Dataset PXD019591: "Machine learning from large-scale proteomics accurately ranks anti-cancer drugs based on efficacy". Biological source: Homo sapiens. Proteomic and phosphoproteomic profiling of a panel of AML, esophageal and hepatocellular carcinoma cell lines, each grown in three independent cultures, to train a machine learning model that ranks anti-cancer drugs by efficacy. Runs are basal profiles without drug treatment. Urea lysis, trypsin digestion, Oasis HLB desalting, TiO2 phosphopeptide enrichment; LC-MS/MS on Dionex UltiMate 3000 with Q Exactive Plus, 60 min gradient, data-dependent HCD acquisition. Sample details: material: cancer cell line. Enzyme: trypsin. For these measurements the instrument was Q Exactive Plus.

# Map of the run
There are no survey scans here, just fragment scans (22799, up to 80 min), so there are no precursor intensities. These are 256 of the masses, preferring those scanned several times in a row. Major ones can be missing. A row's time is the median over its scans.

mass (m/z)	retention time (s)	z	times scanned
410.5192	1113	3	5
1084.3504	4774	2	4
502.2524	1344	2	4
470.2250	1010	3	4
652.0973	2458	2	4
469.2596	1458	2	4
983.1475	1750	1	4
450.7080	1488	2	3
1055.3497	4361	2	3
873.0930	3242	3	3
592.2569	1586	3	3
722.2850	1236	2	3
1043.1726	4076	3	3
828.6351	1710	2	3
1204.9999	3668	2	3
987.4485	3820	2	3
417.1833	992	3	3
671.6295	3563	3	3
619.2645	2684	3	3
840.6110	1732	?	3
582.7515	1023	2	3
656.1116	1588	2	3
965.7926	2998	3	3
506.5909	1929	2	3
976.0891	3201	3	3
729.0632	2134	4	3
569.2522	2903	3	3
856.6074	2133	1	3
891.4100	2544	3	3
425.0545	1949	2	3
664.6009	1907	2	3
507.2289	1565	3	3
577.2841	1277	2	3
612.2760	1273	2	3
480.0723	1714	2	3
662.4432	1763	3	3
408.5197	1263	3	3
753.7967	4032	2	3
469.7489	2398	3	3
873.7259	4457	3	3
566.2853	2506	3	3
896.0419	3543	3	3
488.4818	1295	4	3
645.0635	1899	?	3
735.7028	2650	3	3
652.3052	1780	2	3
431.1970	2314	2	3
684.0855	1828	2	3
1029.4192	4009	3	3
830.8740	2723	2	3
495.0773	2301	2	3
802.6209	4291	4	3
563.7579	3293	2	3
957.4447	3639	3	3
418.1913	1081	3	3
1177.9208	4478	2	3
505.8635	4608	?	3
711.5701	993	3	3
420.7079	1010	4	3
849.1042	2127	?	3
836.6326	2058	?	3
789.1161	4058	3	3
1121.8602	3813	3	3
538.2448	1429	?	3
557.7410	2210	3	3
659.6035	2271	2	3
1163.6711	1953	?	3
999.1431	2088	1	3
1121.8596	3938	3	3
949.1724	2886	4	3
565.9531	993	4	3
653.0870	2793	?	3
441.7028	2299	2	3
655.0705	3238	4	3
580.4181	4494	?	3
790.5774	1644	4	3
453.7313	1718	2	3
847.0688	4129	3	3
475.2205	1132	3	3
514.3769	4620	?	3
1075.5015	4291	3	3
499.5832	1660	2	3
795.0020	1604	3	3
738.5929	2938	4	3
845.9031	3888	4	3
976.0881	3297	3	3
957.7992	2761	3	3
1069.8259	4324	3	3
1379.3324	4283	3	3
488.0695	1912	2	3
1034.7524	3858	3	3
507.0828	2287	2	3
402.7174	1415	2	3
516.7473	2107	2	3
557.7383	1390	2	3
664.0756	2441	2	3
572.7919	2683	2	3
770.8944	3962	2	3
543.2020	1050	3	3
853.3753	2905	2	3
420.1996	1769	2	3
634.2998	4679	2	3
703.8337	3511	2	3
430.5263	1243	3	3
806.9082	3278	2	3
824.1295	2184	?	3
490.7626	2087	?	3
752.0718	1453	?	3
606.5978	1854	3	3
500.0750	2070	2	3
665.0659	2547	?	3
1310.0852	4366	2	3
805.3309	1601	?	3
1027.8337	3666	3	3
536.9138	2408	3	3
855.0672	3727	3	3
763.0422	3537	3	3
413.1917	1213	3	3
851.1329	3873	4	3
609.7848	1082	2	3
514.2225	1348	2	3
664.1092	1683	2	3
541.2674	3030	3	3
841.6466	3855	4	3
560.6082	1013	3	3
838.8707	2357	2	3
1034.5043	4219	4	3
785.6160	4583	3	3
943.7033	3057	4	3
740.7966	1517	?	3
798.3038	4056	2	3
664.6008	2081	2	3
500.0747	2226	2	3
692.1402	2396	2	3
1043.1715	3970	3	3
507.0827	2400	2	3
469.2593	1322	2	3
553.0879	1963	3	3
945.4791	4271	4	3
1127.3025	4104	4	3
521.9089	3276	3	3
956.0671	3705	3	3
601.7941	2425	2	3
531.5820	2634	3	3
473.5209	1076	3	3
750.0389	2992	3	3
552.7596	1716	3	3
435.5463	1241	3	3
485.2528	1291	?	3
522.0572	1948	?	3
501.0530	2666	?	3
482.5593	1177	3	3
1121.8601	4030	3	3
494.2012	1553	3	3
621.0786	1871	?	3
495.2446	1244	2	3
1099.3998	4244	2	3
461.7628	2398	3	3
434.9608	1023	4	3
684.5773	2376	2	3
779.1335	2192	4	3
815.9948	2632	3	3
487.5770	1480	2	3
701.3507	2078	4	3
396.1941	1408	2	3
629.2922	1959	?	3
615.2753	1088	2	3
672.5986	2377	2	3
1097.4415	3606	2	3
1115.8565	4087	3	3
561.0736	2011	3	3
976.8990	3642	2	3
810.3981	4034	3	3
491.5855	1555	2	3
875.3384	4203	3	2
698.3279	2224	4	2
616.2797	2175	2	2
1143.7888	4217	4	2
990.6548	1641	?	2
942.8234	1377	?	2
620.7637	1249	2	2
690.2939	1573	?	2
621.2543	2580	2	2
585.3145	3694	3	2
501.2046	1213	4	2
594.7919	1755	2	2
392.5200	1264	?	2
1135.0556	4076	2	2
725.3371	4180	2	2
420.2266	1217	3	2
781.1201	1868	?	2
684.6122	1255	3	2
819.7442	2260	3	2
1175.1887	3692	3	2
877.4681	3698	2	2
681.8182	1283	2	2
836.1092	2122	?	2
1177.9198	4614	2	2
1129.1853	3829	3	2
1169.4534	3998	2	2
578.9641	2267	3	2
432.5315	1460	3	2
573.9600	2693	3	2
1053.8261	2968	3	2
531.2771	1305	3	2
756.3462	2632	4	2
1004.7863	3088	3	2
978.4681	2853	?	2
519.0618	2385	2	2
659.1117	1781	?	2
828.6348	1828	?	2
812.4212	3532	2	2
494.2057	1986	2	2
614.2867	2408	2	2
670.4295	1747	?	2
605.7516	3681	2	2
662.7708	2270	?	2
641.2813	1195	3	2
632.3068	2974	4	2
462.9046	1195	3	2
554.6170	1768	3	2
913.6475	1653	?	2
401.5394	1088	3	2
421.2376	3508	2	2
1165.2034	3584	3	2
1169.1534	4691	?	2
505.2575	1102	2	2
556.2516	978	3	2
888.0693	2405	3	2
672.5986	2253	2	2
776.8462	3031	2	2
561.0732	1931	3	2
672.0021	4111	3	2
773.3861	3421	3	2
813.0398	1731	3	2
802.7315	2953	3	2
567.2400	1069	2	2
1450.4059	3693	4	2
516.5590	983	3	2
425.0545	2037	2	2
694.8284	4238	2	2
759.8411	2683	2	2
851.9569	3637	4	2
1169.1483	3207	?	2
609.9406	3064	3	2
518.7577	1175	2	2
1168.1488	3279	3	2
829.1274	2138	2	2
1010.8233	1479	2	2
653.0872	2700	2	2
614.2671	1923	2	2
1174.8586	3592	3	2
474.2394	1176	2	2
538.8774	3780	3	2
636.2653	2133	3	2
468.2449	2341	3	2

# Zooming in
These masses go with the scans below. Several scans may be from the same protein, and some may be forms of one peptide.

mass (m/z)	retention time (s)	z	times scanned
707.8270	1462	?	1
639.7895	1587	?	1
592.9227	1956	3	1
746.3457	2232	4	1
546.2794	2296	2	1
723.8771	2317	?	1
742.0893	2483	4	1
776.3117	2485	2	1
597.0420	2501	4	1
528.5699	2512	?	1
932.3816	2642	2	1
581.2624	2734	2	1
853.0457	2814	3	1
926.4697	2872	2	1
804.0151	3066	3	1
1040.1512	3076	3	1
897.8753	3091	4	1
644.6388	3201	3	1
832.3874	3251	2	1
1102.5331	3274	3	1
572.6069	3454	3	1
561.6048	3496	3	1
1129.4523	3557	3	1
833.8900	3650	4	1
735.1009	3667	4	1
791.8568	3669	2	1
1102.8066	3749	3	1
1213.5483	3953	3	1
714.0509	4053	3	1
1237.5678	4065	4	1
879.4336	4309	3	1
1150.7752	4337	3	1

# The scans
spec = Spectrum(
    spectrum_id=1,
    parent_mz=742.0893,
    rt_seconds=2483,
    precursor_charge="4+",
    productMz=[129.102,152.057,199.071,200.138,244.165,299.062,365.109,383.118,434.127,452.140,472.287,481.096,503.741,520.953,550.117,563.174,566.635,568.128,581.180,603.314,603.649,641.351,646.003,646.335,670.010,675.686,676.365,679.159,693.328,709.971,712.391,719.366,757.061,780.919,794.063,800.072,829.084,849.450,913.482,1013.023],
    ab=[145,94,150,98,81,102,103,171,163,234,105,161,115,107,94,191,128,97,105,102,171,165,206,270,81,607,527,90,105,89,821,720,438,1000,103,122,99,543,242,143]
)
Marked peaks:
199.071,b2
383.118,b4-98
481.096,b4
520.953,y17(3+)
550.117,b5-18
566.635,y18(3+)
568.128,b5
641.351,y14(2+)
675.686,y21(3+)
679.159,b6-18
712.391,y16(2+)
719.366,y22(3+)
757.061,y23(3+)
780.919,y17(2+)
800.072,y24(3+)
829.084,y25(3+)
849.450,y18(2+)
913.482,y19(2+)
1013.023,y21(2+)
Likeliest peptide: [Gln->pyro-Glu]-QSS[Phospho]DSELMAQQHHAASAGLASAAGPARPR (good, 85%)
Protein: SH3 and multiple ankyrin repeat domains protein 3 (SHANK3, Q9BYB0)

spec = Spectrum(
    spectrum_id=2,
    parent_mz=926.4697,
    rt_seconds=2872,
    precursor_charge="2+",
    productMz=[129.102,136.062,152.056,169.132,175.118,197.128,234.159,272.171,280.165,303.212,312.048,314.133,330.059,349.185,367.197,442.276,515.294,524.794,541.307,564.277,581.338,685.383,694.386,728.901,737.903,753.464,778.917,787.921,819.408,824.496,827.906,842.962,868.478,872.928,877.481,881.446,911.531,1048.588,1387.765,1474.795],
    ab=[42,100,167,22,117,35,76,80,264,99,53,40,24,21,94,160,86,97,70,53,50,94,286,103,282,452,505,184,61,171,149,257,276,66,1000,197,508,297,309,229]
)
Marked peaks:
169.132,int PV-28
175.118,y1
197.128,int PV
280.165,b3-98
314.133,int SPE
367.197,b4-98
442.276,y4
524.794,y10(2+)
564.277,int PELHS
581.338,y11(2+)
685.383,y13-18(2+)
694.386,y13(2+)
728.901,y14-18(2+)
737.903,y14(2+)
753.464,y7
824.496,y8
842.962,y16(2+)
877.481,precursor-98(2+)
911.531,y9
1048.588,y10
1387.765,y13
1474.795,y14
Likeliest peptide: S[Phospho]PISPELHSAPLTPVAR (firm, 99%)
Protein: KAT8 regulatory NSL complex subunit 1 (KANSL1, Q7Z3B3)

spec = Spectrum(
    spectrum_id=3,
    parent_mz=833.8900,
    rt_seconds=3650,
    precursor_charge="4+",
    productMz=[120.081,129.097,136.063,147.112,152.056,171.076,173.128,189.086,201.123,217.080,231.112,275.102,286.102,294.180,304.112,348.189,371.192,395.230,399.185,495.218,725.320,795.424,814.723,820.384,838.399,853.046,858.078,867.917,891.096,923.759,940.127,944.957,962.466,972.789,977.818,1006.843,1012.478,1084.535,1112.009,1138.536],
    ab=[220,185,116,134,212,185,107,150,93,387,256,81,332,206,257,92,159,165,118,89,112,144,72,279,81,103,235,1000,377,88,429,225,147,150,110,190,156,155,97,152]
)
Marked peaks:
120.081,F immonium
147.112,y1
173.128,int SL-28
189.086,a2
201.123,int SL
217.080,b2
286.102,b3-18
294.180,y2
304.112,b3
348.189,int SLF
395.230,y3
399.185,b4-18
795.424,y7
853.046,y22(3+)
867.917,y15(2+)
923.759,y24(3+)
944.957,y17-98(2+)
972.789,y25(3+)
1138.536,y10
Likeliest peptide: TDSLFVLPSRDDAT[Phospho]PVRDEPMDAESITFK (fair, 75%); or TDSLFVLPS[Phospho]RDDATPVRDEPMDAESITFK (speculative, 15%)
These differ only in where the modification sits.
Protein: E3 ubiquitin-protein ligase RBBP6 (RBBP6, Q7Z6E9)

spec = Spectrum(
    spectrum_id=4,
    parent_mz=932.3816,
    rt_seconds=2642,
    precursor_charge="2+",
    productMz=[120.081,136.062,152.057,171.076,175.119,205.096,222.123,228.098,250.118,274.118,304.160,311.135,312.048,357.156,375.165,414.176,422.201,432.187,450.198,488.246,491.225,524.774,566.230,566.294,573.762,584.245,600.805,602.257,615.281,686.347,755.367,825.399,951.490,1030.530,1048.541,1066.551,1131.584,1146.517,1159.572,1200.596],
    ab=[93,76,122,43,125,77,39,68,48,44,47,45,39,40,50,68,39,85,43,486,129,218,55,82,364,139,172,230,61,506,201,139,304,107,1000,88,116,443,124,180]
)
Marked peaks:
120.081,F immonium
175.119,y1
205.096,b2
274.118,b3-18
304.160,y2
375.165,b4-18
422.201,a5
432.187,b5-18
450.198,b5
488.246,y4
524.774,y10-98(2+)
573.762,y10(2+)
615.281,y11-98(2+)
686.347,y6
755.367,y7-98
951.490,y9-98
1048.541,y10-98
1146.517,y10
Likeliest peptide: FGSTGST[Phospho]PPVS[Phospho]PTPSER (fair, 75%); or FGSTGS[Phospho]TPPVS[Phospho]PTPSER (speculative, 10%); or FGS[Phospho]TGSTPPVS[Phospho]PTPSER (speculative, 5%)
These differ only in where the modification sits.
Protein: Myocardin-related transcription factor A (MRTFA, Q969V6)

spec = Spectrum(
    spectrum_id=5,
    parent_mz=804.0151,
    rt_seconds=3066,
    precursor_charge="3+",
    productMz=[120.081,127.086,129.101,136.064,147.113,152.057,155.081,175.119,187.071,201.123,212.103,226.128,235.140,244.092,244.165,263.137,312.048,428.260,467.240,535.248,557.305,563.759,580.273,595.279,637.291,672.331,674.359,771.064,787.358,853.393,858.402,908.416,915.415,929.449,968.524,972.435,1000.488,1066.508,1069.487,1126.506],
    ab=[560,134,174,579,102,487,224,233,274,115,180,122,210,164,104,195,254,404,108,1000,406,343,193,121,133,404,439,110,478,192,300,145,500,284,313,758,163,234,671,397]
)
Marked peaks:
120.081,F immonium
127.086,int PG-28
155.081,int PG
175.119,y1
187.071,int GE
212.103,int GPG
235.140,a2
244.092,int GEG
263.137,b2
428.260,y4
535.248,y11(2+)
557.305,y5
563.759,y12(2+)
672.331,y6
787.358,y7
853.393,y19(2+)
858.402,y8
915.415,y9
929.449,b9-98
972.435,y10
1000.488,b10-98
1069.487,y11
1126.506,y12
Likeliest peptide: VYFQS[Phospho]PPGAAGEGPGGADDEGPVR (firm, 99%)
Protein: Protein phosphatase 1 regulatory subunit 14B (PPP1R14B, Q96C90)

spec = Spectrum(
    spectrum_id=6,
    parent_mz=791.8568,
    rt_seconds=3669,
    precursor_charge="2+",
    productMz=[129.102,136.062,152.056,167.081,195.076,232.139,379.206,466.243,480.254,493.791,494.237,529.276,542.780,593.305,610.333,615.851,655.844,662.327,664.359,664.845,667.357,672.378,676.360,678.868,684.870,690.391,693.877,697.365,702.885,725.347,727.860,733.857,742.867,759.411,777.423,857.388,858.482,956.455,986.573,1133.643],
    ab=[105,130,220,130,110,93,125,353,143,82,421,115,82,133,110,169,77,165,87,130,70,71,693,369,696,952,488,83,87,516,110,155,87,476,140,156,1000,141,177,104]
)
Marked peaks:
232.139,y2
379.206,y3
480.254,y4
493.791,y9-98(2+)
529.276,b5-98
542.780,y9(2+)
615.851,y11-98(2+)
664.845,y11(2+)
672.378,y6-18
690.391,y6
742.867,precursor-98(2+)
759.411,y7-98
857.388,y7
858.482,y8-98
956.455,y8
986.573,y9-98
1133.643,y10-98
Likeliest peptide: SS[Phospho]PFKVS[Phospho]PLTFGR (good, 85%); or S[Phospho]SPFKVS[Phospho]PLTFGR (speculative, 10%)
These differ only in where the modification sits.
Protein: Caveolae-associated protein 2 (CAVIN2, O95810)

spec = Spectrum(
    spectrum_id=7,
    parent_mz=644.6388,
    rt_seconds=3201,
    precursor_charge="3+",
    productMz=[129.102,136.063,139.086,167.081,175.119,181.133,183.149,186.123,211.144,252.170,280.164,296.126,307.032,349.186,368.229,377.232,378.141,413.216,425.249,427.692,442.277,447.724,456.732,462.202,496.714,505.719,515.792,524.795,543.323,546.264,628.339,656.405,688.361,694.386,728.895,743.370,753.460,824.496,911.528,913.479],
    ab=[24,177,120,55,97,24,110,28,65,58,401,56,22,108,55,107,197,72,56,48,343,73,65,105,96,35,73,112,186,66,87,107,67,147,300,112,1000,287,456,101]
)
Compared with scan 2, this peptide measures about 79.97 Da heavier. Shared peaks include that scan's y1, y4, y7, y8, y9, y10(2+) and y13(2+).
Marked peaks:
167.081,b2-98
175.119,y1
183.149,int PI-28
211.144,int PI
280.164,b3-98
368.229,y7-18(2+)
377.232,y7(2+)
378.141,b3
425.249,y4-17
442.277,y4
462.202,b8-98(2+)
505.719,b9-98(2+)
515.792,y10-18(2+)
524.795,y10(2+)
543.323,y5
656.405,y6
694.386,y13(2+)
728.895,y14-98(2+)
753.460,y7
824.496,y8
911.528,y9
Likeliest peptide: S[Phospho]PIS[Phospho]PELHSAPLTPVAR (firm, 99%)
Protein: KAT8 regulatory NSL complex subunit 1 (KANSL1, Q7Z3B3)

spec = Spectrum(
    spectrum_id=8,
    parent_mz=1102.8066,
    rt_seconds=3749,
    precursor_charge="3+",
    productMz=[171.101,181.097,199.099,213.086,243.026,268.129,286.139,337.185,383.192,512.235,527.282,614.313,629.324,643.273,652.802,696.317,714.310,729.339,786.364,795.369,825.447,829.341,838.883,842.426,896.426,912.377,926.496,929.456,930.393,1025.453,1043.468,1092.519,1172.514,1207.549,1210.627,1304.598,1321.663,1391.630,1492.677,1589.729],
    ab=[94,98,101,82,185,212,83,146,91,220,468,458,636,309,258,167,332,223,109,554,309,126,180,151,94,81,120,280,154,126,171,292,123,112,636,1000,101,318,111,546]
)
Marked peaks:
213.086,int PD
268.129,int SPT-18
286.139,int SPT
383.192,b4-98
512.235,b5-98
527.282,y5
614.313,y6
652.802,y12(2+)
696.317,y13(2+)
729.339,y7
786.364,y15-18(2+)
795.369,y15(2+)
838.883,y16(2+)
842.426,y8
929.456,y9
1092.519,y10
1207.549,y11
1304.598,y12
1391.630,y13
1492.677,y14
1589.729,y15
Likeliest peptide: ALS[Phospho]EEM[Oxidation]ADTLEEGSASPTSPDYSLDSPGPEK (tentative, 55%); or ALSEEM[Oxidation]ADT[Phospho]LEEGSASPTSPDYSLDSPGPEK (speculative, 15%); or ALSEEM[Oxidation]ADTLEEGS[Phospho]ASPTSPDYSLDSPGPEK (speculative, 10%)
These differ only in where the modification sits.
Protein: SAM and SH3 domain-containing protein 3 (SASH3, O75995)

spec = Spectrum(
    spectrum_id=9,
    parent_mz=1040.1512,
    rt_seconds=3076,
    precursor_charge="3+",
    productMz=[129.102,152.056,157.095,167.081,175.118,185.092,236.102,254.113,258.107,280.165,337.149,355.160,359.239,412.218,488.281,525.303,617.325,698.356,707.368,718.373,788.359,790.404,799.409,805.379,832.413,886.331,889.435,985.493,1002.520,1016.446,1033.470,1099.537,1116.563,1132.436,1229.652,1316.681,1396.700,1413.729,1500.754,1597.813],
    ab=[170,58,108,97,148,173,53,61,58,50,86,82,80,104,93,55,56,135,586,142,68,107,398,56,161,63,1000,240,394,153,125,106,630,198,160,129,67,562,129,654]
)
Marked peaks:
175.118,y1
185.092,b3-17(2+)
258.107,b2
359.239,y3
412.218,int PSLN
488.281,y4
525.303,int PSLNL
617.325,y5
698.356,y13-18(2+)
707.368,y13(2+)
718.373,y6
790.404,y15-18(2+)
799.409,y15(2+)
832.413,y7
889.435,y8
985.493,y19(2+)
1002.520,y9
1099.537,y21(2+)
1116.563,y10
1132.436,b10-17
1229.652,y11
1316.681,y12
1396.700,y13-17
1413.729,y13
1500.754,y14
1597.813,y15
Likeliest peptide: QEKPSS[Phospho]PSPMPSSTPSPSLNLGNTEEAIR (tentative, 45%); or QEKPSSPS[Phospho]PMPSSTPSPSLNLGNTEEAIR (speculative, 35%); or QEKPS[Phospho]SPSPMPSSTPSPSLNLGNTEEAIR (speculative, 15%)
These differ only in where the modification sits.
Protein: Caveolae-associated protein 2 (CAVIN2, O95810)

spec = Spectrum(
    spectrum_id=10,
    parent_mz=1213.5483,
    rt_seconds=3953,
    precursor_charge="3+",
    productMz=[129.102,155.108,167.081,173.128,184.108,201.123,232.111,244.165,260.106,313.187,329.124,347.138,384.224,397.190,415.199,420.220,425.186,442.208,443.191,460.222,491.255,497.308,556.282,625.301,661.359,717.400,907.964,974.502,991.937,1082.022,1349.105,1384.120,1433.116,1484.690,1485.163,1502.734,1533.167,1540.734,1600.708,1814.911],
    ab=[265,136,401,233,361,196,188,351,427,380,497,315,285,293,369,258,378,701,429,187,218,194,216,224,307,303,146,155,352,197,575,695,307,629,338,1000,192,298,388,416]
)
Marked peaks:
129.102,y1-18
173.128,int SI-28
201.123,int SI
232.111,a2
244.165,y2
260.106,b2
313.187,y3-98
329.124,b3-18
347.138,b3
384.224,y4-98
442.208,b4-18
443.191,b4-17
460.222,b4
497.308,y5-98
556.282,b5-17
907.964,y17-98(2+)
1082.022,y20-98(2+)
1349.105,y25-98(2+)
1484.690,y28-98(2+)
1502.734,y14-98
1600.708,y14
1814.911,y17-98
Likeliest peptide: QMSIISLASMNSDC[Carbamidomethyl]STPSKPTSESFDLELAS[Phospho]PK (good, 90%)
Protein: Dedicator of cytokinesis protein 2 (DOCK2, Q92608)

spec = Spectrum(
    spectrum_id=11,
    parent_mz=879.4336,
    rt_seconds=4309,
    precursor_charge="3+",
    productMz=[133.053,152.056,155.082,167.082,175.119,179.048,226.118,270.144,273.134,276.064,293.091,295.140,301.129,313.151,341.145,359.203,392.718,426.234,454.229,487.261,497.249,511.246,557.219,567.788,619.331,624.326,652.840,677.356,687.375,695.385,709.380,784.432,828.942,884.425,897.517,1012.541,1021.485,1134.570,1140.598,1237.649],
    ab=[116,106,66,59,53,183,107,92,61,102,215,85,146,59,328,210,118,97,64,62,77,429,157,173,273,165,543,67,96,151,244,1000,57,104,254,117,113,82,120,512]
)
Marked peaks:
155.082,int PG
175.119,y1
226.118,int QP
270.144,b3-98
295.140,int QPS-18
313.151,int QPS
341.145,int PGAD
359.203,y3
392.718,y7(2+)
426.234,int PSLQ
454.229,int PGADL
487.261,y4
619.331,y12(2+)
687.375,y6
784.432,y7
897.517,y8
1012.541,y9
1140.598,y11
1237.649,y12
Likeliest peptide: S[Phospho]TVFLSVGAIEGSAPGADLPSLQPSR (tentative, 45%); or STVFLS[Phospho]VGAIEGSAPGADLPSLQPSR (speculative, 25%); or ST[Phospho]VFLSVGAIEGSAPGADLPSLQPSR (speculative, 15%); or STVFLSVGAIEGS[Phospho]APGADLPSLQPSR (speculative, 5%)
These differ only in where the modification sits.
Protein: SH3 and multiple ankyrin repeat domains protein 3 (SHANK3, Q9BYB0)

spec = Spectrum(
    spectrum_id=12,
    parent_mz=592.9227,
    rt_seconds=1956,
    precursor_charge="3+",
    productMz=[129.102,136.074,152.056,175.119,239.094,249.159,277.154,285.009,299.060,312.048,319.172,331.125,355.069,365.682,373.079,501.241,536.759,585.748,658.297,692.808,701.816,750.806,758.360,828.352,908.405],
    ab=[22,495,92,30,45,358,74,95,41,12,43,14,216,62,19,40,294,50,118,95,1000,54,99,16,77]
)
Marked peaks:
136.074,Y immonium
175.119,y1
249.159,a2
277.154,b2
319.172,y3
331.125,int SGAD
365.682,y7-98(2+)
501.241,y10-98(2+)
536.759,y11-98(2+)
585.748,y11(2+)
658.297,y14-98(2+)
701.816,y15-98(2+)
750.806,y15(2+)
758.360,y16-98(2+)
Likeliest peptide: YLSGADAGVDRGS[Phospho]ESGR (good, 90%); or YLSGADAGVDRGSES[Phospho]GR (speculative, 5%)
These differ only in where the modification sits.
Protein: BUD13 homolog (BUD13, Q9BRD0)

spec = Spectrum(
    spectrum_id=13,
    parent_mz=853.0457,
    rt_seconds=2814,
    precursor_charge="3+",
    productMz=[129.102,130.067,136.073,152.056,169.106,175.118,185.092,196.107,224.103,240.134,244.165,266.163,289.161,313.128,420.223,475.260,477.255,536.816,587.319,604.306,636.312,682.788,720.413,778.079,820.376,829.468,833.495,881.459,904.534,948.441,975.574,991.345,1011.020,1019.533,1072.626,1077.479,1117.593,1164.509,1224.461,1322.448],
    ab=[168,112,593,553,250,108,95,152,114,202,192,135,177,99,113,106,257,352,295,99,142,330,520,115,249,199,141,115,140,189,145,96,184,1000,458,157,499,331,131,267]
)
Marked peaks:
129.102,y1-18
136.073,Y immonium
240.134,int PAA
244.165,y2
477.255,int PNHK
536.816,y10(2+)
720.413,y6
820.376,precursor-98(3+)
833.495,y7
904.534,y8
975.574,y9
991.345,b8
1072.626,y10
1224.461,b11-98
1322.448,b11
Likeliest peptide: VPS[Phospho]YDSFDSEDYPAALPNHKPK (speculative, 30%); or VPSY[Phospho]DSFDSEDYPAALPNHKPK (speculative, 30%); or VPSYDS[Phospho]FDSEDYPAALPNHKPK (speculative, 20%); or VPSYDSFDS[Phospho]EDYPAALPNHKPK (speculative, 5%)
These differ only in where the modification sits.
Protein: Protein C-ets-1 (ETS1, P14921)

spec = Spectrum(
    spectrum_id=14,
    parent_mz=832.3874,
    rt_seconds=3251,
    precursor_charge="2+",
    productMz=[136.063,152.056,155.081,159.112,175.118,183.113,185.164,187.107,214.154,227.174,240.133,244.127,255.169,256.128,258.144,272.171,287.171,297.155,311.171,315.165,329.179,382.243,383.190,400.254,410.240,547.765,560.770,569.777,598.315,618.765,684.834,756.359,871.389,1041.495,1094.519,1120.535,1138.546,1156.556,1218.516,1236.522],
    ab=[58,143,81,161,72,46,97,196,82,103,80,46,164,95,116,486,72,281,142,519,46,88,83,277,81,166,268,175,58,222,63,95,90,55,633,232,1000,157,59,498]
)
Marked peaks:
155.081,int PG
159.112,a2
175.118,y1
187.107,b2
240.133,b3-18
258.144,b3
272.171,y2
287.171,a4
297.155,b4-18
315.165,b4
383.190,int PGLD
410.240,b5-18
569.777,y11-98(2+)
618.765,y11(2+)
756.359,y7-98
871.389,y8-98
1041.495,y10-98
1138.546,y11-98
1218.516,y11-18
1236.522,y11
Likeliest peptide: SVAGIPGLDEANTS[Phospho]PR (good, 95%)
Protein: Dedicator of cytokinesis protein 2 (DOCK2, Q92608)

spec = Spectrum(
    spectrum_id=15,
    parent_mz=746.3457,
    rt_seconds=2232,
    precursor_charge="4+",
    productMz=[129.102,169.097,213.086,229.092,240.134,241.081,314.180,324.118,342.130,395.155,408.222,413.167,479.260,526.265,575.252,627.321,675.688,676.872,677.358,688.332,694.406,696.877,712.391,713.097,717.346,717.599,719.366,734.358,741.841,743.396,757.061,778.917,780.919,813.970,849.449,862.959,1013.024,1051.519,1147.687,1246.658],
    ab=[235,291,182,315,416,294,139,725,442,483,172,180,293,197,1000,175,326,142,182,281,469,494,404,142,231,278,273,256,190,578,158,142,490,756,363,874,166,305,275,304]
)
Marked peaks:
675.688,y21(3+)
676.872,y15(2+)
712.391,y16(2+)
719.366,y22(3+)
741.841,precursor-18(4+)
757.061,y23(3+)
780.919,y17(2+)
849.449,y18(2+)
1013.024,y21(2+)
Likeliest peptide: QS[Phospho]SDSELMAQQHHAASAGLASAAGPARPR (speculative, 30%); or QSSDS[Phospho]ELMAQQHHAASAGLASAAGPARPR (speculative, 30%); or QSS[Phospho]DSELMAQQHHAASAGLASAAGPARPR (speculative, 25%)
These differ only in where the modification sits.
Protein: SH3 and multiple ankyrin repeat domains protein 3 (SHANK3, Q9BYB0)

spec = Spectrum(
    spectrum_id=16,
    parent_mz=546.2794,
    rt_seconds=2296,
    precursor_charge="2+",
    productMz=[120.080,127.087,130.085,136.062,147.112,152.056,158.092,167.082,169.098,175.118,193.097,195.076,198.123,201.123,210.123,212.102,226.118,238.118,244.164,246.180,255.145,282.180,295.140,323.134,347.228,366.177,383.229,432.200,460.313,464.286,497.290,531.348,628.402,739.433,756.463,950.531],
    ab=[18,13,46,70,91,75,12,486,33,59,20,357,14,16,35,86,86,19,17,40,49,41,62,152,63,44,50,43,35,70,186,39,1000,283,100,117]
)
Marked peaks:
130.085,y1-17
147.112,y1
169.098,int PA
198.123,int PQ-28
201.123,int TV
226.118,int PQ
238.118,b3-98
246.180,y2
282.180,int PAL
347.228,y3
366.177,b4-98
383.229,int PALT
460.313,y4
497.290,precursor-98(2+)
531.348,y5
628.402,y6
739.433,y7-17
756.463,y7
Likeliest peptide: AS[Phospho]PQPALTVK (firm, 99%)
Protein: Uncharacterized protein C19orf47 (C19orf47, Q8N9M1)

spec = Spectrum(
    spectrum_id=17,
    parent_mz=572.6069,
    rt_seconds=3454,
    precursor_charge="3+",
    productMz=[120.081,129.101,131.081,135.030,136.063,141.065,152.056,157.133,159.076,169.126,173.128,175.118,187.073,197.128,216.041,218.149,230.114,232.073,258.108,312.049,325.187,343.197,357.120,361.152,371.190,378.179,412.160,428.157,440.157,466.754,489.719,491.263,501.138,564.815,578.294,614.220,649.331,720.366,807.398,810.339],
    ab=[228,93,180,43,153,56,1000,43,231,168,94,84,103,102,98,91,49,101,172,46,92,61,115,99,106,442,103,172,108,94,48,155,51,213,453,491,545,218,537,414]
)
Marked peaks:
129.101,y1-18
159.076,a2
187.073,b2
197.128,int PV
216.041,Y(ph) immonium
218.149,y2
230.114,a3
232.073,int C[Carbamidomethyl]A
258.108,b3
343.197,a4
357.120,int LY[Phospho]
361.152,y3-17
371.190,b4
378.179,y3
428.157,int ALY[Phospho]
440.157,int Y[Phospho]PV
491.263,y4
578.294,y5
614.220,b5
649.331,y6
720.366,y7
807.398,y8
810.339,b7
Likeliest peptide: ADALY[Phospho]PVVSAASIC[Carbamidomethyl]AK (firm, 99%)
Protein: Ribonuclease H2 subunit A (RNASEH2A, O75792)

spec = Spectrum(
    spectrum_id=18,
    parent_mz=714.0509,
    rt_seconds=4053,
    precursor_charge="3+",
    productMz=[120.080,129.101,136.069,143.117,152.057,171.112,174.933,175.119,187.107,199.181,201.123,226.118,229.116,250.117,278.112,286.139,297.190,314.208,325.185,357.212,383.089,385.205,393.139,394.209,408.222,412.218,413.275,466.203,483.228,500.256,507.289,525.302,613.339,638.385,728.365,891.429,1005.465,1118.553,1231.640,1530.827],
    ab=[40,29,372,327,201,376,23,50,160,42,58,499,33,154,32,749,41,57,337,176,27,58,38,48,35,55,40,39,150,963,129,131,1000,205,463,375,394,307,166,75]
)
Marked peaks:
143.117,a2
171.112,b2
175.119,y1
187.107,int VS
201.123,int SL
226.118,int PQ
229.116,int LD
250.117,int NY-28
278.112,int NY
286.139,b3
314.208,int SLI
325.185,int VPQ
357.212,a4
385.205,b4
393.139,int NYD
412.218,int PQVS
413.275,int VSLI
483.228,y4-17
500.256,y4
525.302,int PQVSL
613.339,y5
638.385,int PQVSLI
728.365,y6
891.429,y7
1005.465,y8
1118.553,y9
1231.640,y10
1530.827,y13
Likeliest peptide: GLDVPQVSLIINYDLPNNR (firm, 99%)
Protein: Eukaryotic initiation factor 4A-III (EIF4A3, P38919)

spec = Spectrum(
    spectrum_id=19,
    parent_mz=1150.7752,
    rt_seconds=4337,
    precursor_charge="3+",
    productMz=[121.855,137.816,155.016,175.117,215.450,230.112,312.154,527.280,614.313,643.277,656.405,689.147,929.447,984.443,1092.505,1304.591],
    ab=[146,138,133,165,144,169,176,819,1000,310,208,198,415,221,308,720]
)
Marked peaks:
527.280,y5
614.313,y6
643.277,b6-98
929.447,y9
1092.505,y10
1304.591,y12
Likeliest peptide: ALS[Phospho]EEMADTLEEGSAS[Phospho]PTS[Phospho]PDYSLDSPGPEK (speculative, 25%); or ALSEEMADTLEEGS[Phospho]AS[Phospho]PTS[Phospho]PDYSLDSPGPEK (speculative, 10%)
These differ only in where the modification sits.
Protein: SAM and SH3 domain-containing protein 3 (SASH3, O75995), if the peptide is right

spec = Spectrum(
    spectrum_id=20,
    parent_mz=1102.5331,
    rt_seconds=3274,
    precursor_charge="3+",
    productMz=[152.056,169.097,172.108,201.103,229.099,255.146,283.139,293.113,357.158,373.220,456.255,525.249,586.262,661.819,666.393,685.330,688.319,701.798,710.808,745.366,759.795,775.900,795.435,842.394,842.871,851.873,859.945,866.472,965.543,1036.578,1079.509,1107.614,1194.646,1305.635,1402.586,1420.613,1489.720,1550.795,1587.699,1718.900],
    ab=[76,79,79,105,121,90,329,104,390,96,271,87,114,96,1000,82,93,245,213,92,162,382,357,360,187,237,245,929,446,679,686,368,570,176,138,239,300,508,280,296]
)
Marked peaks:
169.097,int AP
229.099,int PM
255.146,y2-17
357.158,int PMQ
456.255,y4
525.249,int PAPMQ
586.262,int PMQSAA
666.393,y6
745.366,b15-98(2+)
775.900,y15(2+)
795.435,y7
842.394,b8
859.945,y17(2+)
866.472,y8
965.543,y9
1036.578,y10
1079.509,b11-98
1107.614,y11
1194.646,y12
1489.720,b15-98
1550.795,y15
1587.699,b15
1718.900,y17
Likeliest peptide: LGGAEEERPGT[Phospho]PELAPAPMQSAAVAEPLPSPR (good, 90%)
Protein: SH3 and multiple ankyrin repeat domains protein 3 (SHANK3, Q9BYB0)

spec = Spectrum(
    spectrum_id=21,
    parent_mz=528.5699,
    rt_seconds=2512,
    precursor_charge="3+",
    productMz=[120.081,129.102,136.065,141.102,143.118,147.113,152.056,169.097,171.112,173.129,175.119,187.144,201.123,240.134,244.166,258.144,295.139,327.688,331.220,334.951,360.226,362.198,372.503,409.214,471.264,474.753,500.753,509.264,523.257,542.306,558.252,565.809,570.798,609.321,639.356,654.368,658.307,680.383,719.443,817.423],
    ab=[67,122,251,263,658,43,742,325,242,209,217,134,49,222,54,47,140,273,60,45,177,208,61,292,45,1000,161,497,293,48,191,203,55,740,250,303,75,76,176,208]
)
Marked peaks:
143.118,a2
171.112,b2
175.119,y1
240.134,b3-18
258.144,b3
327.688,y5(2+)
331.220,y2
362.198,y6-98(2+)
474.753,y8-98(2+)
558.252,y9-98(2+)
654.368,y5
658.307,y11-98(2+)
Likeliest peptide: GLSLS[Phospho]PQS[Phospho]PPERR (firm, 98%)
Protein: Treslin (TICRR, Q7Z2Z1)

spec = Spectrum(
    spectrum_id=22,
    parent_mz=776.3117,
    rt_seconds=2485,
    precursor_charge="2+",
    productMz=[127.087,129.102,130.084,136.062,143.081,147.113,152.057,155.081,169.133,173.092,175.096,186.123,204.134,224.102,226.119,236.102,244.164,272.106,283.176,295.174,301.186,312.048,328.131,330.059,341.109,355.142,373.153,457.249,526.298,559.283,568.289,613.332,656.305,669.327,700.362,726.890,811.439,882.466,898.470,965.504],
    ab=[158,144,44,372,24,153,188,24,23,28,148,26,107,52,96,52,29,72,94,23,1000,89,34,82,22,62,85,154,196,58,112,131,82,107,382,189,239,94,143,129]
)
Marked peaks:
127.087,int PG-28
129.102,y1-18
130.084,y1-17
147.113,y1
155.081,int PG
186.123,y2-18
204.134,y2
226.119,int PQ
272.106,b3-98
283.176,y3-18
301.186,y3
373.153,b4-98
526.298,y5
613.332,y6
700.362,y7
882.466,y9-98
Likeliest peptide: AMS[Phospho]TTS[Phospho]ISSPQPGK (fair, 65%); or AMS[Phospho]TT[Phospho]SISSPQPGK (speculative, 15%); or AMST[Phospho]TS[Phospho]ISSPQPGK (speculative, 10%); or AMSTT[Phospho]S[Phospho]ISSPQPGK (speculative, 5%)
These differ only in where the modification sits.
Protein: Drebrin-like protein (DBNL, Q9UJU6)

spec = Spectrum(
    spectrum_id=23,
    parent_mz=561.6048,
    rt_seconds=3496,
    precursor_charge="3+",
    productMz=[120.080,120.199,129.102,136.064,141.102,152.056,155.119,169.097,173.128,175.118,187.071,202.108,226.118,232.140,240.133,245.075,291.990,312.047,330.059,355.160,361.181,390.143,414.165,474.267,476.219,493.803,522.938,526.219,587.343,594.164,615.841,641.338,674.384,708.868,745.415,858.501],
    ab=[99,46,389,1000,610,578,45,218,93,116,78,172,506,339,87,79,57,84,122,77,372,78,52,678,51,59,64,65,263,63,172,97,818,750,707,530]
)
Marked peaks:
169.097,b2-98
175.118,y1
187.071,int GE
226.118,b3-98
232.140,y2
245.075,int ED
355.160,b4-98
361.181,y3
474.267,y4
493.803,y9(2+)
587.343,y5
615.841,y11(2+)
674.384,y6
708.868,y13(2+)
745.415,y7
858.501,y8
Likeliest peptide: S[Phospho]VGEDEKLASLLEGR (firm, 99%)
Protein: SH3 and multiple ankyrin repeat domains protein 3 (SHANK3, Q9BYB0)

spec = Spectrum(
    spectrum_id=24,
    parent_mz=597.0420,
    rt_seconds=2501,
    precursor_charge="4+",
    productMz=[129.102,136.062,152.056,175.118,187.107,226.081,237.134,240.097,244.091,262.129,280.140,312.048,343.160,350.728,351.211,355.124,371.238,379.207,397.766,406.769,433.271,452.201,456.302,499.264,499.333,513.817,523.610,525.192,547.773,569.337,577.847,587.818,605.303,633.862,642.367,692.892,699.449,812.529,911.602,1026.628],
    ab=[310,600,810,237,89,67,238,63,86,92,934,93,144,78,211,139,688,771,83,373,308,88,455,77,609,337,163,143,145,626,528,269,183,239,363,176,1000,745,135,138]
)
Marked peaks:
175.118,y1
226.081,int EN-18
237.134,int HV
244.091,int EN
262.129,b3-18
280.140,b3
343.160,int QDV
351.211,a4
371.238,y3
379.207,b4
397.766,y7-18(2+)
406.769,y7(2+)
452.201,b9-98(2+)
456.302,y8(2+)
499.333,y4
513.817,y9(2+)
569.337,y10-17(2+)
577.847,y10(2+)
605.303,b6
642.367,y11(2+)
692.892,y12(2+)
699.449,y6
812.529,y7
911.602,y8
1026.628,y9
Likeliest peptide: AAHVPENS[Phospho]DTEQDVLTVKPVR (firm, 99%)
Protein: Zinc finger protein 106 (ZNF106, Q9H2Y7)

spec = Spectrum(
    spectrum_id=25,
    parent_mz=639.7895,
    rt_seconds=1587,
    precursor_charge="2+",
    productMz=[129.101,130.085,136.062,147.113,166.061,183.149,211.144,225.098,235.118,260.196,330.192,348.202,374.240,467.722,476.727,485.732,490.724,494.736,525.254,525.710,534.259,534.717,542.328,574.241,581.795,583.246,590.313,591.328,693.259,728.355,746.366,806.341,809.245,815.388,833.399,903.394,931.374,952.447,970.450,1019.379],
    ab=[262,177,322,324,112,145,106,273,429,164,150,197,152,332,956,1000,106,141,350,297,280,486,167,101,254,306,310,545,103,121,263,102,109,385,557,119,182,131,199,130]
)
Marked peaks:
129.101,y1-18
130.085,y1-17
147.113,y1
183.149,a2
211.144,b2
225.098,int HS
235.118,int PH
260.196,y2
330.192,b3-18
348.202,b3
374.240,y3
485.732,y9-98(2+)
525.710,y9-18(2+)
534.259,y10-98(2+)
534.717,y9(2+)
574.241,y10-18(2+)
583.246,y10(2+)
590.313,y5
746.366,y7-98
833.399,y8-98
931.374,y8
970.450,y9-98
1019.379,b9
Likeliest peptide: LPHSSS[Phospho]SENIK (tentative, 60%); or LPHSS[Phospho]SSENIK (speculative, 25%); or LPHS[Phospho]SSSENIK (speculative, 10%); or LPHSSSS[Phospho]ENIK (speculative, 5%)
These differ only in where the modification sits.
Protein: Protein phosphatase Slingshot homolog 2 (SSH2, Q76I76)

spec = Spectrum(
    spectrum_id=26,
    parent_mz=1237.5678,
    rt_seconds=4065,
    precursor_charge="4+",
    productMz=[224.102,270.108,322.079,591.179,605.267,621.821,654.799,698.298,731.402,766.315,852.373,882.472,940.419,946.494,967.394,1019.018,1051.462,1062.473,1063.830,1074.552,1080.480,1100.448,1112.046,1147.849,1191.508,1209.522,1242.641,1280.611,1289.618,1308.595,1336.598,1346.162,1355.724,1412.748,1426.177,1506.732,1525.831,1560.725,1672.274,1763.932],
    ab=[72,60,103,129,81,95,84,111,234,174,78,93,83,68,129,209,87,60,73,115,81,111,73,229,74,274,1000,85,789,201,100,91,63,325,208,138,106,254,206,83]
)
Marked peaks: none made
Likeliest peptide: unknown

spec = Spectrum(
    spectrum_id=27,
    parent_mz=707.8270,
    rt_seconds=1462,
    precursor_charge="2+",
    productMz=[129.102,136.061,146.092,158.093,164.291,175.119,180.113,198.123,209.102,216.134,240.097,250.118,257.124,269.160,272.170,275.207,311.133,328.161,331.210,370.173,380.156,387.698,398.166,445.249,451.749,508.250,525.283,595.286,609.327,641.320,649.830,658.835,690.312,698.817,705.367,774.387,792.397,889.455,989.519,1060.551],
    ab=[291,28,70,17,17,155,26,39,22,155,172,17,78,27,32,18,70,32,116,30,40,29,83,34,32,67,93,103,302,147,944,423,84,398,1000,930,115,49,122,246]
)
Marked peaks:
158.093,y1-17
175.119,y1
198.123,int SK-18
216.134,int SK
240.097,b2-17
257.124,b2
311.133,b3-17
328.161,b3
331.210,y3
387.698,y7-98(2+)
398.166,b4-17
445.249,y4
451.749,y8-98(2+)
658.835,precursor-98(2+)
698.817,precursor-18(2+)
705.367,y6
774.387,y7-98
989.519,y9-98
1060.551,y10-98
Likeliest peptide: QQASKS[Phospho]PYNGVR (firm, 99%)
Protein: Cyclin-L1 (CCNL1, Q9UK58)

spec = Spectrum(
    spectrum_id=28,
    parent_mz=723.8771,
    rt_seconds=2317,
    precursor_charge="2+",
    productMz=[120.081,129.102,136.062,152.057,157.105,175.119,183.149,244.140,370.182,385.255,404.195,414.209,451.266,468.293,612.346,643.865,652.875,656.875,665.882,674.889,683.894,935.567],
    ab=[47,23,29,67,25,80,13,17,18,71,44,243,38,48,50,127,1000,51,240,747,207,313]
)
Marked peaks:
175.119,y1
244.140,b2
414.209,b4-98
451.266,y4-17
468.293,y4
612.346,y6
674.889,precursor-98(2+)
935.567,y9
Likeliest peptide: RSTS[Phospho]PIIGSPPVR (good, 85%)
Protein: Protein PAT1 homolog 1 (PATL1, Q86TB9)

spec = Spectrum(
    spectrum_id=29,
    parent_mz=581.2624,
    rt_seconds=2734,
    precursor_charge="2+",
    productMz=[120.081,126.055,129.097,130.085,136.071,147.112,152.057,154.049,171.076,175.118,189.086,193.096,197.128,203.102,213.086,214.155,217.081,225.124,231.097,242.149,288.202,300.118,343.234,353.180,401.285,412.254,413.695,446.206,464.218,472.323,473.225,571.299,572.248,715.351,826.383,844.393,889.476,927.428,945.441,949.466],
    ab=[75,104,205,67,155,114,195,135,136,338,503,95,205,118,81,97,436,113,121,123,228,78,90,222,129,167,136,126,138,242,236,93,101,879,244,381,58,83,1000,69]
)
Marked peaks:
175.118,y1
189.086,a2
203.102,int ET-28
213.086,int ET-18
217.081,b2
231.097,int ET
288.202,y2
300.118,b3-18
401.285,y3
413.695,y6-18(2+)
464.218,y7-18(2+)
472.323,y4
473.225,y7(2+)
715.351,y5
826.383,y6-18
844.393,y6
927.428,y7-18
945.441,y7
Likeliest peptide: SETEY[Phospho]ALLR (firm, 99%)
Protein: Germinal center-associated signaling and motility-like protein (GCSAML, Q5JQS6)

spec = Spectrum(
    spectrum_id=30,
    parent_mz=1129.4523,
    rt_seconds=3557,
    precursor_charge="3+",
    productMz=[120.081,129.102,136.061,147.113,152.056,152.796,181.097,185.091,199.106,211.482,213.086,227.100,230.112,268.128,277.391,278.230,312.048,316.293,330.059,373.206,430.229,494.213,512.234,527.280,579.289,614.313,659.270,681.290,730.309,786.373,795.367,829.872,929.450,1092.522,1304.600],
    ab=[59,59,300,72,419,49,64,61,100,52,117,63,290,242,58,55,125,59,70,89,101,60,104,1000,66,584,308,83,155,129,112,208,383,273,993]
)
Marked peaks:
129.102,y1-18
147.113,y1
181.097,int PT-18
185.091,int SP
199.106,int PT
213.086,int PD
227.100,int PE
373.206,y3
430.229,y4
512.234,b5-98
527.280,y5
614.313,y6
659.270,b6-98
730.309,b7-98
786.373,y15-18(2+)
795.367,y15(2+)
829.872,y16-98(2+)
929.450,y9
1092.522,y10
1304.600,y12
Likeliest peptide: ALS[Phospho]EEM[Oxidation]ADTLEEGSAS[Phospho]PTSPDYSLDSPGPEK (speculative, 35%); or ALS[Phospho]EEM[Oxidation]ADTLEEGSASPTS[Phospho]PDYSLDSPGPEK (speculative, 30%)
These differ only in where the modification sits.
Protein: SAM and SH3 domain-containing protein 3 (SASH3, O75995), if the peptide is right

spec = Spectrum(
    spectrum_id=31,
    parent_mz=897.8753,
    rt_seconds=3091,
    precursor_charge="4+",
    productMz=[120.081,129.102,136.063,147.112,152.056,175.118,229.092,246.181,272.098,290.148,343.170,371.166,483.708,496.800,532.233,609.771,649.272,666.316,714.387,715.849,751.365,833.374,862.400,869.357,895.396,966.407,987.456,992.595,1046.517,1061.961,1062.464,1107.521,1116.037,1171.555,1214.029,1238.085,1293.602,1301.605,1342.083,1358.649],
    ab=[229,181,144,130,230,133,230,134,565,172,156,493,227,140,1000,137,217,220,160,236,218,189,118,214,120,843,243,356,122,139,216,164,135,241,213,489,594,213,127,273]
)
Marked peaks:
120.081,F immonium
175.118,y1
290.148,y2
343.170,y3-18
483.708,y9(2+)
532.233,y10(2+)
649.272,y6
714.387,b6
751.365,b14(2+)
869.357,y8
966.407,y9
1061.961,b21-98(2+)
1062.464,b21-98(2+) M+1
Likeliest peptide: KTGQIWPNDGEGAFHGDADGS[Phospho]FGTPPGYGC[Carbamidomethyl]AADR (fair, 65%); or KTGQIWPNDGEGAFHGDADGSFGT[Phospho]PPGYGC[Carbamidomethyl]AADR (speculative, 20%); or KT[Phospho]GQIWPNDGEGAFHGDADGSFGTPPGYGC[Carbamidomethyl]AADR (speculative, 5%)
These differ only in where the modification sits.
Protein: Breakpoint cluster region protein (BCR, P11274)

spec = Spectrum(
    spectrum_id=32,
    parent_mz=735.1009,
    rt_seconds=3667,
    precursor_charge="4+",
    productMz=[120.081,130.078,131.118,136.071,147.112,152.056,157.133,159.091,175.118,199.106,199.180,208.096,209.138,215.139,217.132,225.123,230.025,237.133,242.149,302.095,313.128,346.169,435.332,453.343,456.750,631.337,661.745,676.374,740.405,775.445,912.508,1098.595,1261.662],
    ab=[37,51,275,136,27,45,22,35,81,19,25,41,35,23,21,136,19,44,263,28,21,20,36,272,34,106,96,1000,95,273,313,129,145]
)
Marked peaks:
120.081,F immonium
175.118,y1
209.138,int VH-28
225.123,b2-17
237.133,int VH
242.149,b2
302.095,int DDA
456.750,y8(2+)
631.337,y11(2+)
676.374,y6
775.445,y7
912.508,y8
1098.595,y10
1261.662,y11
Likeliest peptide: LQPFHS[Phospho]TELEDDAIYSVHVPAGLYR (tentative, 55%); or LQPFHST[Phospho]ELEDDAIYSVHVPAGLYR (speculative, 30%)
These differ only in where the modification sits.
Protein: ARF GTPase-activating protein GIT1 (GIT1, Q9Y2X7)

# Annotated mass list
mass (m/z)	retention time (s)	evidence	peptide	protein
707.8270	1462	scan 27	QQASKS[Phospho]PYNGVR	CCNL1
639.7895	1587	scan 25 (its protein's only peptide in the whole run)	LPHSSS[Phospho]SENIK (site uncertain)	SSH2 (rests on one peptide)
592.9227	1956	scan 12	YLSGADAGVDRGS[Phospho]ESGR (site uncertain)	BUD13
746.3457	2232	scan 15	QS[Phospho]SDSELMAQQHHAASAGLASAAGPARPR (site uncertain)	SHANK3
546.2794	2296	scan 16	AS[Phospho]PQPALTVK	C19orf47
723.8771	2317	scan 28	RSTS[Phospho]PIIGSPPVR	PATL1
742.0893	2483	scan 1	[Gln->pyro-Glu]-QSS[Phospho]DSELMAQQHHAASAGLASAAGPARPR	SHANK3
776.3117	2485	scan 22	AMS[Phospho]TTS[Phospho]ISSPQPGK (site uncertain)	DBNL
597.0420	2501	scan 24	AAHVPENS[Phospho]DTEQDVLTVKPVR	ZNF106
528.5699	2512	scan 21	GLSLS[Phospho]PQS[Phospho]PPERR	TICRR
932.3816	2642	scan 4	FGSTGST[Phospho]PPVS[Phospho]PTPSER (site uncertain)	MRTFA
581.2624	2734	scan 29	SETEY[Phospho]ALLR	GCSAML
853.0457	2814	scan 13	VPS[Phospho]YDSFDSEDYPAALPNHKPK (site uncertain)	ETS1
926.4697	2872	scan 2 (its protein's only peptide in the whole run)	S[Phospho]PISPELHSAPLTPVAR	KANSL1 (rests on one peptide)
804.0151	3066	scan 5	VYFQS[Phospho]PPGAAGEGPGGADDEGPVR	PPP1R14B
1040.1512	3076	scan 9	QEKPSS[Phospho]PSPMPSSTPSPSLNLGNTEEAIR (site uncertain)	CAVIN2
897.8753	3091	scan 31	KTGQIWPNDGEGAFHGDADGS[Phospho]FGTPPGYGC[Carbamidomethyl]AADR (site uncertain)	BCR
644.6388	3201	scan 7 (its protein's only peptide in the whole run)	S[Phospho]PIS[Phospho]PELHSAPLTPVAR	KANSL1 (rests on one peptide)
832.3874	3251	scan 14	SVAGIPGLDEANTS[Phospho]PR	DOCK2
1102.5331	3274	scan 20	LGGAEEERPGT[Phospho]PELAPAPMQSAAVAEPLPSPR	SHANK3
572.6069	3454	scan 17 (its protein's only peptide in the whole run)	ADALY[Phospho]PVVSAASIC[Carbamidomethyl]AK	RNASEH2A (rests on one peptide)
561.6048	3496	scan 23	S[Phospho]VGEDEKLASLLEGR	SHANK3
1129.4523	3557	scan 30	ALS[Phospho]EEM[Oxidation]ADTLEEGSAS[Phospho]PTSPDYSLDSPGPEK (only a guess)	SASH3, if the peptide is right
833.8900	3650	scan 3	TDSLFVLPSRDDAT[Phospho]PVRDEPMDAESITFK (site uncertain)	RBBP6
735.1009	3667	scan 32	LQPFHS[Phospho]TELEDDAIYSVHVPAGLYR (site uncertain)	GIT1
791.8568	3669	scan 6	SS[Phospho]PFKVS[Phospho]PLTFGR (site uncertain)	CAVIN2
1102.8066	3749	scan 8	ALS[Phospho]EEM[Oxidation]ADTLEEGSASPTSPDYSLDSPGPEK (site uncertain)	SASH3
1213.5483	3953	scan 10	QMSIISLASMNSDC[Carbamidomethyl]STPSKPTSESFDLELAS[Phospho]PK	DOCK2
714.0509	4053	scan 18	GLDVPQVSLIINYDLPNNR	EIF4A3
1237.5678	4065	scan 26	unknown	-
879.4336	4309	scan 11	S[Phospho]TVFLSVGAIEGSAPGADLPSLQPSR (site uncertain)	SHANK3
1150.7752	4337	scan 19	ALS[Phospho]EEMADTLEEGSAS[Phospho]PTS[Phospho]PDYSLDSPGPEK (only a guess)	SASH3, if the peptide is right

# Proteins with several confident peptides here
- Scans 1, 11, 15, 20 and 23: 4 peptides of SH3 and multiple ankyrin repeat domains protein 3 (SHANK3, Q9BYB0). These scans cover residues 857-871, 1101-1126, 1299-1330 and 1511-1539 of its 1806 residues.
- Scans 6 and 9: 2 peptides of Caveolae-associated protein 2 (CAVIN2, O95810). These scans cover residues 20-48 and 287-299 of its 425 residues.
- Scans 10 and 14: 2 peptides of Dedicator of cytokinesis protein 2 (DOCK2, Q92608). These scans cover residues 1642-1674 and 1767-1782 of its 1830 residues.